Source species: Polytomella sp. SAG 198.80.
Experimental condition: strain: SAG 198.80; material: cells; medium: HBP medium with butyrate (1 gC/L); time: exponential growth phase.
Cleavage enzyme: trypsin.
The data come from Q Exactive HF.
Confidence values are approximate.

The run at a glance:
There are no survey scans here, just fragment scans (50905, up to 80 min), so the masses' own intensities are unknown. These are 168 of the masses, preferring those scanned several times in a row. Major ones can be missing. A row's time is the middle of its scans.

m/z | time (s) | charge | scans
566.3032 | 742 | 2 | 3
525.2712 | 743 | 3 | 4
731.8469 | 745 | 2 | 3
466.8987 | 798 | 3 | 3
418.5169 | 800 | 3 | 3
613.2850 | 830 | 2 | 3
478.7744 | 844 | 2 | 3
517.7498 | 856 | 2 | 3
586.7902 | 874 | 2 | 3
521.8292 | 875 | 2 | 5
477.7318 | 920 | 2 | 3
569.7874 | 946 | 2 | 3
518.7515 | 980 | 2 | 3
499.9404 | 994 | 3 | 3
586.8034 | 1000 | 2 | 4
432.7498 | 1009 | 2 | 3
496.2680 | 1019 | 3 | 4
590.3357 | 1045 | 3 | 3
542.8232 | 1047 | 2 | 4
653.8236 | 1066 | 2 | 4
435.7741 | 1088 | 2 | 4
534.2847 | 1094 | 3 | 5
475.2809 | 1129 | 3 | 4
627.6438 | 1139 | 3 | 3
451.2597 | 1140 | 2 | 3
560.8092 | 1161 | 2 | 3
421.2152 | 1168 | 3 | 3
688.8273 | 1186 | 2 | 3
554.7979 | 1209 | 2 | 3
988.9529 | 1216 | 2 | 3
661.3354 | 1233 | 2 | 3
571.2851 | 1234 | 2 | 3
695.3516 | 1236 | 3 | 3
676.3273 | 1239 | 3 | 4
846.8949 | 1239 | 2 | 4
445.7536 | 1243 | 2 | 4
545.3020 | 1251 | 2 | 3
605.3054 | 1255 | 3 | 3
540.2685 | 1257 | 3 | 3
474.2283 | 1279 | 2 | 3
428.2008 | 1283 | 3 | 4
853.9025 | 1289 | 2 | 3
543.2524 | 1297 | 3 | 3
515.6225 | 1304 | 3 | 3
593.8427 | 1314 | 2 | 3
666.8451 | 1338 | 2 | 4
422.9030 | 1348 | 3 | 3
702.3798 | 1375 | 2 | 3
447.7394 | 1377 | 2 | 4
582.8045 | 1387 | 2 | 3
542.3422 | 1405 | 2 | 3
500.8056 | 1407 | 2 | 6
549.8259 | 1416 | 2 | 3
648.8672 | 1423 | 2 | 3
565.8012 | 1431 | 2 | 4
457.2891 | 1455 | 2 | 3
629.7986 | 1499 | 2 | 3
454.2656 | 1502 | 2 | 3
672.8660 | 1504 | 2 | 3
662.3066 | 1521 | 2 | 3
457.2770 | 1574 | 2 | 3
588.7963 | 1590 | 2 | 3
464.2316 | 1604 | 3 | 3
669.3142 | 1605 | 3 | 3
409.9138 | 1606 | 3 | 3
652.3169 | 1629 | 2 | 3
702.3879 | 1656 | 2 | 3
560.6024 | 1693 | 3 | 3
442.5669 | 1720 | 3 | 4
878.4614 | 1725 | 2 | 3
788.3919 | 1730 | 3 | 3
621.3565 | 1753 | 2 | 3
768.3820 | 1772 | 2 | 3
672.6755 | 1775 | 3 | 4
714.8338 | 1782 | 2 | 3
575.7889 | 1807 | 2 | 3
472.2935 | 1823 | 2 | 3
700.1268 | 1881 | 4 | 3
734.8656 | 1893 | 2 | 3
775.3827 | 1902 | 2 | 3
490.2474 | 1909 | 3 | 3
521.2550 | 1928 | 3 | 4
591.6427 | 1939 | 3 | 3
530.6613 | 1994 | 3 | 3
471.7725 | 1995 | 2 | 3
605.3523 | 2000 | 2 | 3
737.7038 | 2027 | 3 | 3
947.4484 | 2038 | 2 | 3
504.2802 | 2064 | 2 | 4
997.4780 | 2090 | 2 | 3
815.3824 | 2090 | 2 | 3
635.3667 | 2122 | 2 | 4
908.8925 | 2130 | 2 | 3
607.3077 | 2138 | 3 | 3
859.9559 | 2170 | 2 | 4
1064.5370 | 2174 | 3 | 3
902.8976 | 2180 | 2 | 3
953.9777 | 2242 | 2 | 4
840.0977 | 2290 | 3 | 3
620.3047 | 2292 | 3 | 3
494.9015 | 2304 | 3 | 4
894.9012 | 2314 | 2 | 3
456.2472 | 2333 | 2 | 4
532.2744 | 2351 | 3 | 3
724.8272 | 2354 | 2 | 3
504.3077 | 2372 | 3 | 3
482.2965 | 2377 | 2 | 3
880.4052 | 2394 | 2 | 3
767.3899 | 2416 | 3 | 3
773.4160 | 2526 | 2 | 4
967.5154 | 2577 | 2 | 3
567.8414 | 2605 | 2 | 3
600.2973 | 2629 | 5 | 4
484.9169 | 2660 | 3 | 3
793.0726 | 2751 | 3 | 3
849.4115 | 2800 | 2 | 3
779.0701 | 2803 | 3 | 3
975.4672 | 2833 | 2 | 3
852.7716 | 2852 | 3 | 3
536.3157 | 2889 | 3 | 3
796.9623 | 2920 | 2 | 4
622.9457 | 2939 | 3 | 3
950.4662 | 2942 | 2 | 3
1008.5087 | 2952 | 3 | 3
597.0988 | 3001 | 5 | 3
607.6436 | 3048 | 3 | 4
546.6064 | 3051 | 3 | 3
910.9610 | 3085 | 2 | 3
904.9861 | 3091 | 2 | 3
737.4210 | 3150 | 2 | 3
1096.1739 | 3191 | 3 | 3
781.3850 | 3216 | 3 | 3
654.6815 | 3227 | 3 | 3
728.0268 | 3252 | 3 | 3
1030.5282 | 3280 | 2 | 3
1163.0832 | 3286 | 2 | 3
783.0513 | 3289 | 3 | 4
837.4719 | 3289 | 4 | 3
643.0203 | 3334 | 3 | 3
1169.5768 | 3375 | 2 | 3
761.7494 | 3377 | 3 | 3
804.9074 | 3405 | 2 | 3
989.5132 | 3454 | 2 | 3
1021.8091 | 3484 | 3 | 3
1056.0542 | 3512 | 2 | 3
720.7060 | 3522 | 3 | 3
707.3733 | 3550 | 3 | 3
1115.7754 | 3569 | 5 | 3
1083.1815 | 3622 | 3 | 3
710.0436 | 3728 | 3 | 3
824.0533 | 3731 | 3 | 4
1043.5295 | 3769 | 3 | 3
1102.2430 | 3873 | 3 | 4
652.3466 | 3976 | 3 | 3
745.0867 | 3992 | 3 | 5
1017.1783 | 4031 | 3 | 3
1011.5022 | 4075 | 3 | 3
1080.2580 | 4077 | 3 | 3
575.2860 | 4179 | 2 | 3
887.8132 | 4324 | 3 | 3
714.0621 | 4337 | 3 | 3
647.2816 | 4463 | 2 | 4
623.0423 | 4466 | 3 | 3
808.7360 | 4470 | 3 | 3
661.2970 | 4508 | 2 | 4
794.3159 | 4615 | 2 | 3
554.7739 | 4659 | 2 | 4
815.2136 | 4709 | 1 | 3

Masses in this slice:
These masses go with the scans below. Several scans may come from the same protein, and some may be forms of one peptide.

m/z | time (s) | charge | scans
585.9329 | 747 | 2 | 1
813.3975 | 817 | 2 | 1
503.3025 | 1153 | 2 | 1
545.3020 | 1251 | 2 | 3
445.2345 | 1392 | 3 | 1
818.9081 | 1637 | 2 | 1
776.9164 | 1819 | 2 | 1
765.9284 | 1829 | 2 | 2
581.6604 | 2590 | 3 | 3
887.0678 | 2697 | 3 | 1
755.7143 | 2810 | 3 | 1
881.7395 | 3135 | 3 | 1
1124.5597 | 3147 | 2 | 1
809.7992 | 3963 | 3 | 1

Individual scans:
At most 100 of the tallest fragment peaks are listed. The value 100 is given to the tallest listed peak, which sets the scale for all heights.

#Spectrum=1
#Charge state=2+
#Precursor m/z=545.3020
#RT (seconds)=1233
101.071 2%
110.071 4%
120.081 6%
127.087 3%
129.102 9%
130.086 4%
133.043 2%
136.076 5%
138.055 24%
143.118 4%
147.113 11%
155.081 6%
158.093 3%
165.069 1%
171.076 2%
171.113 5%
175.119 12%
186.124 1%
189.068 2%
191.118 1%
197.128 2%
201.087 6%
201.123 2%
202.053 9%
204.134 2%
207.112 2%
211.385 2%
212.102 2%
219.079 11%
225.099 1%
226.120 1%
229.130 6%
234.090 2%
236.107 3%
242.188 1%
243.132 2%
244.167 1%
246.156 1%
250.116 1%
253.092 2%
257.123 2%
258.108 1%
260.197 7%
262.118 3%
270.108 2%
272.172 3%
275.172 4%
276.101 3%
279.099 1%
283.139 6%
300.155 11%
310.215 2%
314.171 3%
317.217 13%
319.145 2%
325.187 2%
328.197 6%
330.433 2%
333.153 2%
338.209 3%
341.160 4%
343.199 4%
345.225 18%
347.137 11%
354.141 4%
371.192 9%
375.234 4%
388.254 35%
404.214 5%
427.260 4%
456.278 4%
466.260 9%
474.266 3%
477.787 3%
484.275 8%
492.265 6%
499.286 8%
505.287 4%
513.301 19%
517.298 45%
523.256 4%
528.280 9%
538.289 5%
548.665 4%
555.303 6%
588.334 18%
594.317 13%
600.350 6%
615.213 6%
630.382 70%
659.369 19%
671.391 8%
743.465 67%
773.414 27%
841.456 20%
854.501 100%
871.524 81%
Matched peaks: y1 = 147.113 | y2 = 260.197 | y3 = 317.217 | y4 = 388.254 | y5 = 517.298 | y6 = 630.382 | y7 = 743.465 | y8 = 871.524 | b2 = 219.079 | b3 = 347.137 | y1-H2O = 129.102 | y1-NH3 = 130.086 | y2-H2O = 242.188 | y5-H2O = 499.286 | y8-NH3 = 854.501 | y8-H2O++ = 427.260 | b2-CH4SO = 155.081 | b3-CH4SO = 283.139 | a3 = 319.145 | precursor-CH4SO++ = 513.301 | int GL-CO = 143.118 | int GL = 171.113 | int EA = 201.087 | int LE = 243.132 | int EAG = 258.108 | int M[+15.9949]Q = 276.101 | int LEA = 314.171 | int LEAG = 371.192 | int QLLE = 484.275 | Imm-Q = 101.071
Possible sequences:
1. AM[+15.9949]QLLEAGLK (prob. 0.99)
From: 50S ribosomal protein L5, chloroplastic (PPAR00522_LOCUS14896, A0A7S0V900, Polytomella parva)

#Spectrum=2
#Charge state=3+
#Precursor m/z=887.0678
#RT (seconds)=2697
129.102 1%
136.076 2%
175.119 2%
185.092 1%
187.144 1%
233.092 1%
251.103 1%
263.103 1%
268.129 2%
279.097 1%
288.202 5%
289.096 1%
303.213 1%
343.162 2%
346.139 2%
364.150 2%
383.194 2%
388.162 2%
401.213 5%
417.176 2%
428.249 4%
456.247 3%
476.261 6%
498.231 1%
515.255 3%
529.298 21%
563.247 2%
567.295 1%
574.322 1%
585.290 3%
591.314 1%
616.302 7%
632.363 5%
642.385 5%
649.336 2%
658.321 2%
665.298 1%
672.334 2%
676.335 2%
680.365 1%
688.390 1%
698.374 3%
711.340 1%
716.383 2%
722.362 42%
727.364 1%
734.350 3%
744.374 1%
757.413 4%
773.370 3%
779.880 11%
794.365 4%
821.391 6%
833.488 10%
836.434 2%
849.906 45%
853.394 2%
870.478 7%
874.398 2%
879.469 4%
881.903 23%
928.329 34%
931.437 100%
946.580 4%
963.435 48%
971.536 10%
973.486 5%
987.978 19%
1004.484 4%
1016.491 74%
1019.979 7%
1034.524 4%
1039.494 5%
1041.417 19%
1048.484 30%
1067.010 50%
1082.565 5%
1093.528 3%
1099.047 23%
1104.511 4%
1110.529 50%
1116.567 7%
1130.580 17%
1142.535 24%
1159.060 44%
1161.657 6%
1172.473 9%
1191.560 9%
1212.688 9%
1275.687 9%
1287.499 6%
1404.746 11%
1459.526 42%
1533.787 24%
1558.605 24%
Matched peaks: y1 = 175.119 | y4 = 476.261 | y5 = 632.363 | y8 = 1034.524 | y9++ = 567.295 | y11++ = 722.362 | y12++ = 779.880 | y13++ = 853.394 | y14++ = 881.903 | y15++ = 963.435 | y16++ = 1019.979 | y17++ = 1048.484 | y19++ = 1142.535 | b2 = 279.097 | y6-NH3 = 744.374 | y9-NH3 = 1116.567 | y13-CH4SO++ = 821.391 | y14-CH4SO++ = 849.906 | y15-CH4SO++ = 931.437 | y16-CH4SO++ = 987.978 | y17-CH4SO++ = 1016.491 | y17-H2O++ = 1039.494 | y19-CH4SO++ = 1110.529 | a2 = 251.103 | int PSTG = 343.162 | int PSTGI = 456.247 | Imm-Y = 136.076
Possible sequences:
1. YDPSTGIYGM[+15.9949]DFYVC[+57.0215]LERPGFR (prob. 0.99)
From: 50S ribosomal protein L5, chloroplastic (PPAR00522_LOCUS14896, A0A7S0V900, Polytomella parva)

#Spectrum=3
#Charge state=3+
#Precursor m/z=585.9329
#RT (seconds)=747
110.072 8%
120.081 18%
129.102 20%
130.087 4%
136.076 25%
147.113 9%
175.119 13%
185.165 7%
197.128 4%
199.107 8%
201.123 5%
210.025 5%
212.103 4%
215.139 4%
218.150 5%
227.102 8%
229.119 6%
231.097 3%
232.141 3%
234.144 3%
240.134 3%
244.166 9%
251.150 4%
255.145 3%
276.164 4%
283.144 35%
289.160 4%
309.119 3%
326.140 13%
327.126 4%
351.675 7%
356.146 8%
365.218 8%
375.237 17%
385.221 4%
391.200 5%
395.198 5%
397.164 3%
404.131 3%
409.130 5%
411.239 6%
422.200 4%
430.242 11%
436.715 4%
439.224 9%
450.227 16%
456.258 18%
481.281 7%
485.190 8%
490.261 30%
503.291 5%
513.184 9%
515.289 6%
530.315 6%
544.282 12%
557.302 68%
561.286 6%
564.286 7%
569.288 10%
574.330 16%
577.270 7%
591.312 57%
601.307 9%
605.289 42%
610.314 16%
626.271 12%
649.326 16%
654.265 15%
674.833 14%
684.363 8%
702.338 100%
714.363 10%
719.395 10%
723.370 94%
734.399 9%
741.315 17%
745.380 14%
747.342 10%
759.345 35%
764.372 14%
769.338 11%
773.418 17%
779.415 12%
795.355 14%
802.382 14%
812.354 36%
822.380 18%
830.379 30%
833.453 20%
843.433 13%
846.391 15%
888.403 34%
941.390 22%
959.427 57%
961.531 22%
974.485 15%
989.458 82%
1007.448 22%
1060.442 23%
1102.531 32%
Matched peaks: y1 = 175.119 | y2 = 276.164 | y3 = 375.237 | y4 = 490.261 | y5 = 605.289 | y6 = 702.338 | y6++ = 351.675 | y8 = 888.403 | y9 = 989.458 | y10 = 1102.531 | b2 = 229.119 | b5 = 654.265 | a2 = 201.123 | a5 = 626.271 | Imm-H = 110.072
Possible sequences:
1. IDQC[+57.0215]HLTGEPDDVTR (prob. 0.90)
From: Cation-transporting P-type ATPase N-terminal domain-containing protein (PPAR00522_LOCUS716, A0A7S0UJA6, Polytomella parva)

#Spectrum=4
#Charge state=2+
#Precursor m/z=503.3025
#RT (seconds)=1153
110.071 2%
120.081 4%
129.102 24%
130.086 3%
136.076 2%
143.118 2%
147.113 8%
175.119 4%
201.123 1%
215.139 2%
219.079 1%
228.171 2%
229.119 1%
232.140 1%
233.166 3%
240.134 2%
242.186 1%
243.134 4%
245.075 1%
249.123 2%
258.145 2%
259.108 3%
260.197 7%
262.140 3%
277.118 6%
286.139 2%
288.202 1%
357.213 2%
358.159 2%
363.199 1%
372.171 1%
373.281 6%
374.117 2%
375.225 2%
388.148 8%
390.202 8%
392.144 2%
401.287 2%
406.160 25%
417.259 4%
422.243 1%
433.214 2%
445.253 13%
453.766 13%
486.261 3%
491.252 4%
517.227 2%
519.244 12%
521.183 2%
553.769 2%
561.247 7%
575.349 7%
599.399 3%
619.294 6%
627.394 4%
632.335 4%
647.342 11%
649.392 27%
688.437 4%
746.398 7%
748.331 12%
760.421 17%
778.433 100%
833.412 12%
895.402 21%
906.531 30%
Matched peaks: y1 = 147.113 | y2 = 260.197 | y3 = 373.281 | y5 = 649.392 | y6 = 778.433 | y7 = 906.531 | y7++ = 453.766 | b2 = 228.171 | b3 = 357.213 | y1-H2O = 129.102 | y1-NH3 = 130.086 | y2-H2O = 242.186 | y6-H2O = 760.421 | y7-NH3++ = 445.253 | int EL-CO = 215.139 | int KE-H2O = 240.134 | int EL = 243.134 | int EF-CO = 249.123 | int KE = 258.145 | int EF-H2O = 259.108 | int EF = 277.118 | int EFE-H2O = 388.148 | int FEL = 390.202 | int EFE = 406.160 | int EFEL = 519.244 | Imm-F = 120.081
Possible sequences:
1. VKEFELIK (prob. 0.99)
From: 50S ribosomal protein L5, chloroplastic (PPAR00522_LOCUS14896, A0A7S0V900, Polytomella parva)

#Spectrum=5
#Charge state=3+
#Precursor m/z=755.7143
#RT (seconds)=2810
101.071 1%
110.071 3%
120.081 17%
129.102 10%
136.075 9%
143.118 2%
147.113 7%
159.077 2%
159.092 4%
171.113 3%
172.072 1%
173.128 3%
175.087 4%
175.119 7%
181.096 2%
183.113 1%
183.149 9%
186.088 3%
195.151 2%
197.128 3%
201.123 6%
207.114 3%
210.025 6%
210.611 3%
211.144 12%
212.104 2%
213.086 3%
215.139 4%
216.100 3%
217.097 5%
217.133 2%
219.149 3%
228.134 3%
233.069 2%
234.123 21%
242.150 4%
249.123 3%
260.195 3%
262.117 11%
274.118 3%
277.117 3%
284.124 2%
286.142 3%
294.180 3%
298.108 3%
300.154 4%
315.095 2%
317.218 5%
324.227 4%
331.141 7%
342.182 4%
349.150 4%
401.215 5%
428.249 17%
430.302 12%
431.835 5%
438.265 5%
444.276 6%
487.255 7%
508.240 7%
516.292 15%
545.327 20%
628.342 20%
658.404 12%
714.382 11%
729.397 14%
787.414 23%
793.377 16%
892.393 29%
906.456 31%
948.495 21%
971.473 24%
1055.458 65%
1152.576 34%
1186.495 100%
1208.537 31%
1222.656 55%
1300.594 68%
Matched peaks: y1 = 147.113 | y2 = 260.195 | y3 = 317.218 | y4 = 430.302 | y5 = 545.327 | y6 = 658.404 | y11 = 1222.656 | y14++ = 787.414 | b2 = 262.117 | b3 = 349.150 | y1-H2O = 129.102 | b3-H2O = 331.141 | a2 = 234.123 | Imm-Q = 101.071 | Imm-H = 110.071 | Imm-F = 120.081
Possible sequences:
1. NFSATGNFGFGIQEHIDLGIK (prob. 0.99)
From: 50S ribosomal protein L5, chloroplastic (PPAR00522_LOCUS14896, A0A7S0V900, Polytomella parva)

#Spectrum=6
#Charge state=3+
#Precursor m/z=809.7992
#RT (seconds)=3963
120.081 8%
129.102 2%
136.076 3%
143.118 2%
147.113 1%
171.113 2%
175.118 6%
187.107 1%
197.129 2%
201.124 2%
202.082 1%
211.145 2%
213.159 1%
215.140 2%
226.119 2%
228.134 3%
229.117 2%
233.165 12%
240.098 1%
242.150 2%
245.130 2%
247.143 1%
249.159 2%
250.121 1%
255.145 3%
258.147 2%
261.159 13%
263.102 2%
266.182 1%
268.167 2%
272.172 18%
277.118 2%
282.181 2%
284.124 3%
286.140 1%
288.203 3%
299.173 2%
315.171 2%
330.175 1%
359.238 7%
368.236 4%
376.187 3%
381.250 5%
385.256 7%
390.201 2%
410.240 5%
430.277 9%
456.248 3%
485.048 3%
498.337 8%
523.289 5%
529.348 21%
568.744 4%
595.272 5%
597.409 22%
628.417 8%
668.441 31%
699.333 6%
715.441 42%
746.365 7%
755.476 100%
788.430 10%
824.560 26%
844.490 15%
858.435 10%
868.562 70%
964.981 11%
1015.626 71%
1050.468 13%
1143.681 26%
Matched peaks: y1 = 175.118 | y2 = 272.172 | y3 = 385.256 | y4 = 498.337 | y5 = 597.409 | y6 = 668.441 | y7 = 755.476 | y8 = 868.562 | y9 = 1015.626 | y10 = 1143.681 | b2 = 261.159 | b7 = 788.430 | y2-NH3 = 255.145 | b8-NH3 = 858.435 | a2 = 233.165 | int AV-CO = 143.118 | int AV = 171.113 | int VS = 187.107 | int IS = 201.124 | int SN = 202.082 | int PL = 211.145 | int VL = 213.159 | int NL = 228.134 | int FV = 247.143 | int PLA = 282.181 | int PLAQ = 410.240 | Imm-F = 120.081
Possible sequences:
1. LFVSNLNSPLAQQFISAVLLPR (prob. 0.99)
From: Bystin (PPAR00522_LOCUS11729, A0A7S0YKP1, Polytomella parva)

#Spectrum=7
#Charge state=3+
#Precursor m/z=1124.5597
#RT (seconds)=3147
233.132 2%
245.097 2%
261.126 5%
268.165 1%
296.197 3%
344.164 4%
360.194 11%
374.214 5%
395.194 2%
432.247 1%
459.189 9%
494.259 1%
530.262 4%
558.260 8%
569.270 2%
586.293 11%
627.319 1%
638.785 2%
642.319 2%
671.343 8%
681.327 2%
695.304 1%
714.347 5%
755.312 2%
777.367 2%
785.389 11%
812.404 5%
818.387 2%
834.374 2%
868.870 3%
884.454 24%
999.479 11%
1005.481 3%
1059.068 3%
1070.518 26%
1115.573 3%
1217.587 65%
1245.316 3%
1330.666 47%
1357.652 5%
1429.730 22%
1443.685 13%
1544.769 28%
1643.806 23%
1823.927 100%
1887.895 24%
Matched peaks: none made
Possible sequences: no reliable match

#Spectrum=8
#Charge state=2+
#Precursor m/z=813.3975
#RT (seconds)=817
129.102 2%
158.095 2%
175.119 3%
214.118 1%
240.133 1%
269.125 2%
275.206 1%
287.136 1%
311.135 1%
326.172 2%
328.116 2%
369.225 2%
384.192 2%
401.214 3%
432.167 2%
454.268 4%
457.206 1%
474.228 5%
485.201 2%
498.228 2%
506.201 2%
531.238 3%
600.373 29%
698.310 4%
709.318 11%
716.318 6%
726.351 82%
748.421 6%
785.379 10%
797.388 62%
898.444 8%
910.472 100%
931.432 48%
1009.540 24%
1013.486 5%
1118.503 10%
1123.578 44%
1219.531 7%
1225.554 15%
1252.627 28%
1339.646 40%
Matched peaks: y1 = 175.119 | y3 = 401.214 | y6 = 726.351 | y7 = 797.388 | y8 = 910.472 | y9 = 1009.540 | y10 = 1123.578 | y11 = 1252.627 | y12 = 1339.646 | b3 = 287.136 | b7 = 716.318 | y4-NH3 = 498.228 | y6-NH3 = 709.318 | b3-H2O = 269.125 | b5-H2O = 485.201 | b7-H2O = 698.310 | int NV = 214.118
Possible sequences:
1. NATSENVLAPNNPER (prob. 0.99)
From: endopeptidase La (PPAR00522_LOCUS12448, A0A7S0YLC6, Polytomella parva)

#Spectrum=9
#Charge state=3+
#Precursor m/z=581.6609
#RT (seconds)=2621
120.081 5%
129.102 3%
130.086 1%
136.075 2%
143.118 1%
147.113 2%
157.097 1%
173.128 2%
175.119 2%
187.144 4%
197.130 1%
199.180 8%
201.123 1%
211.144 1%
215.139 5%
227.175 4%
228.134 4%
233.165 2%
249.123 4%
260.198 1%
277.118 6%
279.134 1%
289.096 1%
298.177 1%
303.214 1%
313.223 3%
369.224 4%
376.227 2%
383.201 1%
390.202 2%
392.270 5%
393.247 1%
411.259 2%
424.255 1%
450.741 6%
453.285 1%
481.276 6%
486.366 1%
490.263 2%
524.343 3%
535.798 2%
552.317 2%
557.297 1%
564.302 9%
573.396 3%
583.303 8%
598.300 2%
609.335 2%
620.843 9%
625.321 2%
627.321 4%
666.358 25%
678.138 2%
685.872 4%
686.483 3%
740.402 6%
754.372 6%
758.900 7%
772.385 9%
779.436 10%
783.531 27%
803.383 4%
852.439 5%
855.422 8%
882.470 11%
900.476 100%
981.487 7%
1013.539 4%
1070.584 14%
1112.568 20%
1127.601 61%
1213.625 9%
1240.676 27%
Matched peaks: y1 = 175.119 | y4 = 490.263 | y5 = 627.321 | y6 = 740.402 | y7 = 855.422 | y10 = 1112.568 | y11 = 1213.625 | b2 = 215.139 | y11-H2O++ = 598.300 | b2-H2O = 197.130 | a2 = 187.144
Possible sequences:
1. TLLSLTGSIDLHDISR at M+2 (prob. 0.90)
From: endopeptidase La (PPAR00522_LOCUS12448, A0A7S0YLC6, Polytomella parva)

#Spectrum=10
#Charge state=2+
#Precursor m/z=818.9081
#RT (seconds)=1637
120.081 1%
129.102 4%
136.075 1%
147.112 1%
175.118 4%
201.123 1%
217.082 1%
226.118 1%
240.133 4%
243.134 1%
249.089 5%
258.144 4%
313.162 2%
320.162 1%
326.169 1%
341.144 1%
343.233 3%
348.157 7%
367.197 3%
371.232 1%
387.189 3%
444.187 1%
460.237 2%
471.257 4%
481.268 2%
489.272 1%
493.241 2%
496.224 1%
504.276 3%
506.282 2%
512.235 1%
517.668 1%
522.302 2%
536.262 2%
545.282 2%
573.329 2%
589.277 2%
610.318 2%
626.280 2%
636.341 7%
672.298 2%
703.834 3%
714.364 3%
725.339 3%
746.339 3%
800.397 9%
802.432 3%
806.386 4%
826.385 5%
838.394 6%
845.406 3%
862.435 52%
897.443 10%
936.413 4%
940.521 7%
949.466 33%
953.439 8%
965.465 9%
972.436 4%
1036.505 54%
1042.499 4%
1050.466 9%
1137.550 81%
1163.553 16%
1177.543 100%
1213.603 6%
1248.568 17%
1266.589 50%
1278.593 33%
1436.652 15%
Matched peaks: y1 = 175.118 | y4 = 489.272 | y5 = 636.341 | y7 = 862.435 | y8 = 949.466 | y9 = 1036.505 | y10 = 1137.550 | y11 = 1266.589 | b2 = 201.123 | b3 = 258.144 | b4 = 371.232 | y7-NH3 = 845.406 | y11-H2O = 1248.568 | b3-H2O = 240.133 | a4 = 343.233 | int LE = 243.134 | int SGLE = 387.189 | Imm-F = 120.081
Possible sequences:
1. LSGLETSSPEFNVTR (prob. 0.99)
From: endopeptidase La (PPAR00522_LOCUS12448, A0A7S0YLC6, Polytomella parva)

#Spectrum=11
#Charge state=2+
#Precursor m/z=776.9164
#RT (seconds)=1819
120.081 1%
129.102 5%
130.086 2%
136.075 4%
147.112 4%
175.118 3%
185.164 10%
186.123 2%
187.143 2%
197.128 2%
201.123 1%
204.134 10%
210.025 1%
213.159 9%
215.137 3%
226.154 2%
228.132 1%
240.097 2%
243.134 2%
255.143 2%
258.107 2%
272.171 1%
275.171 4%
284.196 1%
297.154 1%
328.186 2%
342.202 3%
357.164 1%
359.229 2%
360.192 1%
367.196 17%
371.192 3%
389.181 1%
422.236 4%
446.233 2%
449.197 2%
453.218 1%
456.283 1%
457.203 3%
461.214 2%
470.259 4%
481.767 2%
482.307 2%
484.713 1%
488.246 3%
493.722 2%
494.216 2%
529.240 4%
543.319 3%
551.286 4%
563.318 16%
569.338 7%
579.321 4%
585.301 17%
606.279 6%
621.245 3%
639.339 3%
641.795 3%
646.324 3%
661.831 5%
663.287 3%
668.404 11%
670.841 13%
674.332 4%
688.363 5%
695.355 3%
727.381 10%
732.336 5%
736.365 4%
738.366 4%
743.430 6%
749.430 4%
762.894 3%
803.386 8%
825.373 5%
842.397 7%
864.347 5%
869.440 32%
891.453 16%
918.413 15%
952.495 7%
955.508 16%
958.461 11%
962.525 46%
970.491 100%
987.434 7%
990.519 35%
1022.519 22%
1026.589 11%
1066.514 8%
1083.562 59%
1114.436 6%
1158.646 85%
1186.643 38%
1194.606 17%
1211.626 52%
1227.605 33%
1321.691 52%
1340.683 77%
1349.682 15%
Matched peaks: none made
Possible sequences: unknown

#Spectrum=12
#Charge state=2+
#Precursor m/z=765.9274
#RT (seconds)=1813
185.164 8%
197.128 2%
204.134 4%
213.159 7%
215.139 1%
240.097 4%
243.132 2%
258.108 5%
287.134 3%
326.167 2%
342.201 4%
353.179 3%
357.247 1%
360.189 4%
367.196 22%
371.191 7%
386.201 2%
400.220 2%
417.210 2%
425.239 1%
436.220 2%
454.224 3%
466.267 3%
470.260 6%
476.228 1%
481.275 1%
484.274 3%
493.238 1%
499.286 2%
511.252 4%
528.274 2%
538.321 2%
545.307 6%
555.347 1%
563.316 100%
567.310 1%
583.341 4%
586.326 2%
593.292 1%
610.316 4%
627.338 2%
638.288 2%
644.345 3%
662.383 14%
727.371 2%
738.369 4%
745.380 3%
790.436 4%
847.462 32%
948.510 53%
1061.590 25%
Matched peaks: y2 = 204.134 | y3 = 367.196 | y4 = 466.267 | y5 = 563.316 | y6 = 662.383 | y7 = 790.436 | y8 = 847.462 | y9 = 948.510 | y10 = 1061.590 | b2 = 213.159 | b3 = 342.201 | b4 = 470.260 | b5 = 583.341 | y11-H2O++ = 586.326 | a2 = 185.164 | a5 = 555.347 | int VP = 197.128 | int LT = 215.139 | int EQ-H2O = 240.097 | int LE = 243.132 | int EQ = 258.108 | int TGQ = 287.134 | int LEQ-H2O = 353.179 | int PVY = 360.189 | int LEQ = 371.191 | int TGQV = 386.201 | int QLTG = 400.220 | int PVYG = 417.210 | int LEQL = 484.274
Possible sequences:
1. VLEQLTGQVPVYGK (prob. 0.99)
From: 50S ribosomal protein L5, chloroplastic (PPAR00522_LOCUS14896, A0A7S0V900, Polytomella parva)

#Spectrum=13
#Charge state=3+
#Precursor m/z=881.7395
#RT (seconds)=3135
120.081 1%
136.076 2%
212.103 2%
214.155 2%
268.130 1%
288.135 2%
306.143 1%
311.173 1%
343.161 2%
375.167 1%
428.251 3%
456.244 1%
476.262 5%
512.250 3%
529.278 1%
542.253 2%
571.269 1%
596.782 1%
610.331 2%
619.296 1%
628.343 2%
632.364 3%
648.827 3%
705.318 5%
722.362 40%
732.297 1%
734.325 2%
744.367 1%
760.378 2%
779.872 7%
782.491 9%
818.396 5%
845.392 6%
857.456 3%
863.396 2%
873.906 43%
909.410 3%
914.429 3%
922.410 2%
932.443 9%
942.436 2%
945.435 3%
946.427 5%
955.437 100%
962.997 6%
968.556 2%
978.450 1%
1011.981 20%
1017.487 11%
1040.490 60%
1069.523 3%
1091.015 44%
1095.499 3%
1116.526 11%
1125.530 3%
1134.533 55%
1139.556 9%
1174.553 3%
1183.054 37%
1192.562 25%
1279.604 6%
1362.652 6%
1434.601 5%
Against scan 2, the neutral mass is about 15.98 Da lighter. The peaks in common include that scan's y4, y5, y11++ and y12++. Shifted by that mass, divided by the ion's charge: that scan's y13++ to 845.392, y14++ to 873.906, y15++ to 955.437, y16++ to 1011.981, y17++ to 1040.490.
Matched peaks: y4 = 476.262 | y5 = 632.364 | y10++ = 648.827 | y11++ = 722.362 | y12++ = 779.872 | y13++ = 845.392 | y14++ = 873.906 | y15++ = 955.437 | y16++ = 1011.981 | y17++ = 1040.490 | y18++ = 1091.015 | y19++ = 1134.533 | y20++ = 1183.054 | b7 = 734.325 | y7-NH3 = 857.456 | y8-NH3 = 1017.487 | y15-H2O++ = 946.427 | y19-H2O++ = 1125.530 | y20-NH3++ = 1174.553 | int PSTG = 343.161 | int PSTGI = 456.244 | Imm-F = 120.081 | Imm-Y = 136.076
Possible sequences:
1. YDPSTGIYGMDFYVC[+57.0215]LERPGFR (prob. 0.99)
From: 50S ribosomal protein L5, chloroplastic (PPAR00522_LOCUS14896, A0A7S0V900, Polytomella parva)

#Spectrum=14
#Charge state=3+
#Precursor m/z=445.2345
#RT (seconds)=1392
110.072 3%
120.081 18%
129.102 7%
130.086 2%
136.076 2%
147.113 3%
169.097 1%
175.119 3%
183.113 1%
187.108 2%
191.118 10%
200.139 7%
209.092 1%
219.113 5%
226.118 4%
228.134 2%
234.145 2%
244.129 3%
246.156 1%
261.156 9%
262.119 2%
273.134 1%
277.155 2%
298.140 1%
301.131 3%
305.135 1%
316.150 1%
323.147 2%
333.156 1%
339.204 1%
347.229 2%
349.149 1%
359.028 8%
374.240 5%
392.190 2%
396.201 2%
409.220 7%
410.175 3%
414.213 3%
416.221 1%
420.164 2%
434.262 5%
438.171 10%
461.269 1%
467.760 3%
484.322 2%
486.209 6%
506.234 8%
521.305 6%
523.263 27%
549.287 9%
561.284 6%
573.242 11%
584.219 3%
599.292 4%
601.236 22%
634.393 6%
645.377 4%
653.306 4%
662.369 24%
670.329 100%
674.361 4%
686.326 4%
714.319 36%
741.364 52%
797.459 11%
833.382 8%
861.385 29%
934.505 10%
Matched peaks: y1 = 147.113 | y2 = 261.156 | y3 = 374.240 | y4 = 521.305 | y5 = 634.393 | y6 = 797.459 | y7 = 934.505 | y7++ = 467.760 | y1-H2O = 129.102 | y1-NH3 = 130.086 | a2 = 187.108 | a3 = 244.129 | Imm-H = 110.072 | Imm-F = 120.081 | Imm-Y = 136.076
Possible sequences:
1. VDGQHYLFLNK (prob. 0.90)
From: TRASH domain-containing protein (PPAR00522_LOCUS21984, A0A6U0ZKF8, Polytomella parva)
Probable second peptide in the scan: FAFNYAR/2 at m/z 444.72, with y1 = 175.119 | b2 = 219.113 | y2 = 246.156 | y3 = 409.220 | y4 = 523.263 | y5 = 670.329 | b6 = 714.319 | y6 = 741.364

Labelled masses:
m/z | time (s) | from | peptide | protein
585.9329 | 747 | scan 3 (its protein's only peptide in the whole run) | IDQC[+57.0215]HLTGEPDDVTR | Cation-transporting P-type ATPase N-terminal domain-containing protein (A0A7S0UJA6) (rests on one peptide)
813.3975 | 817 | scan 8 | NATSENVLAPNNPER | endopeptidase La (A0A7S0YLC6)
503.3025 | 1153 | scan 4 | VKEFELIK | 50S ribosomal protein L5, chloroplastic (A0A7S0V900)
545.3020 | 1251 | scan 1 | AM[+15.9949]QLLEAGLK | 50S ribosomal protein L5, chloroplastic (A0A7S0V900)
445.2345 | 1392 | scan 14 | VDGQHYLFLNK | TRASH domain-containing protein (A0A6U0ZKF8)
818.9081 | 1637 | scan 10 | LSGLETSSPEFNVTR | endopeptidase La (A0A7S0YLC6)
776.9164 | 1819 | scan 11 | unknown | -
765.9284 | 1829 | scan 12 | VLEQLTGQVPVYGK | 50S ribosomal protein L5, chloroplastic (A0A7S0V900)
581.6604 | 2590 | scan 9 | TLLSLTGSIDLHDISR at M+2 | endopeptidase La (A0A7S0YLC6)
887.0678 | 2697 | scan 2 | YDPSTGIYGM[+15.9949]DFYVC[+57.0215]LERPGFR | 50S ribosomal protein L5, chloroplastic (A0A7S0V900)
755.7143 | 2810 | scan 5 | NFSATGNFGFGIQEHIDLGIK | 50S ribosomal protein L5, chloroplastic (A0A7S0V900)
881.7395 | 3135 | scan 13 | YDPSTGIYGMDFYVC[+57.0215]LERPGFR | 50S ribosomal protein L5, chloroplastic (A0A7S0V900)
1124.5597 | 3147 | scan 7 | unknown | -
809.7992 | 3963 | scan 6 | LFVSNLNSPLAQQFISAVLLPR | Bystin (A0A7S0YKP1)

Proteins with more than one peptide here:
- Scans 1, 2, 4, 5, 12 and 13: 5 peptides of 50S ribosomal protein L5, chloroplastic (PPAR00522_LOCUS14896, A0A7S0V900, Polytomella parva). These scans cover residues 35-48, 75-92 and 94-136 of its 177 residues.
- Scans 8, 9 and 10: 3 peptides of endopeptidase La (PPAR00522_LOCUS12448, A0A7S0YLC6, Polytomella parva). These scans cover residues 53-67, 222-237 and 355-369 of its 869 residues.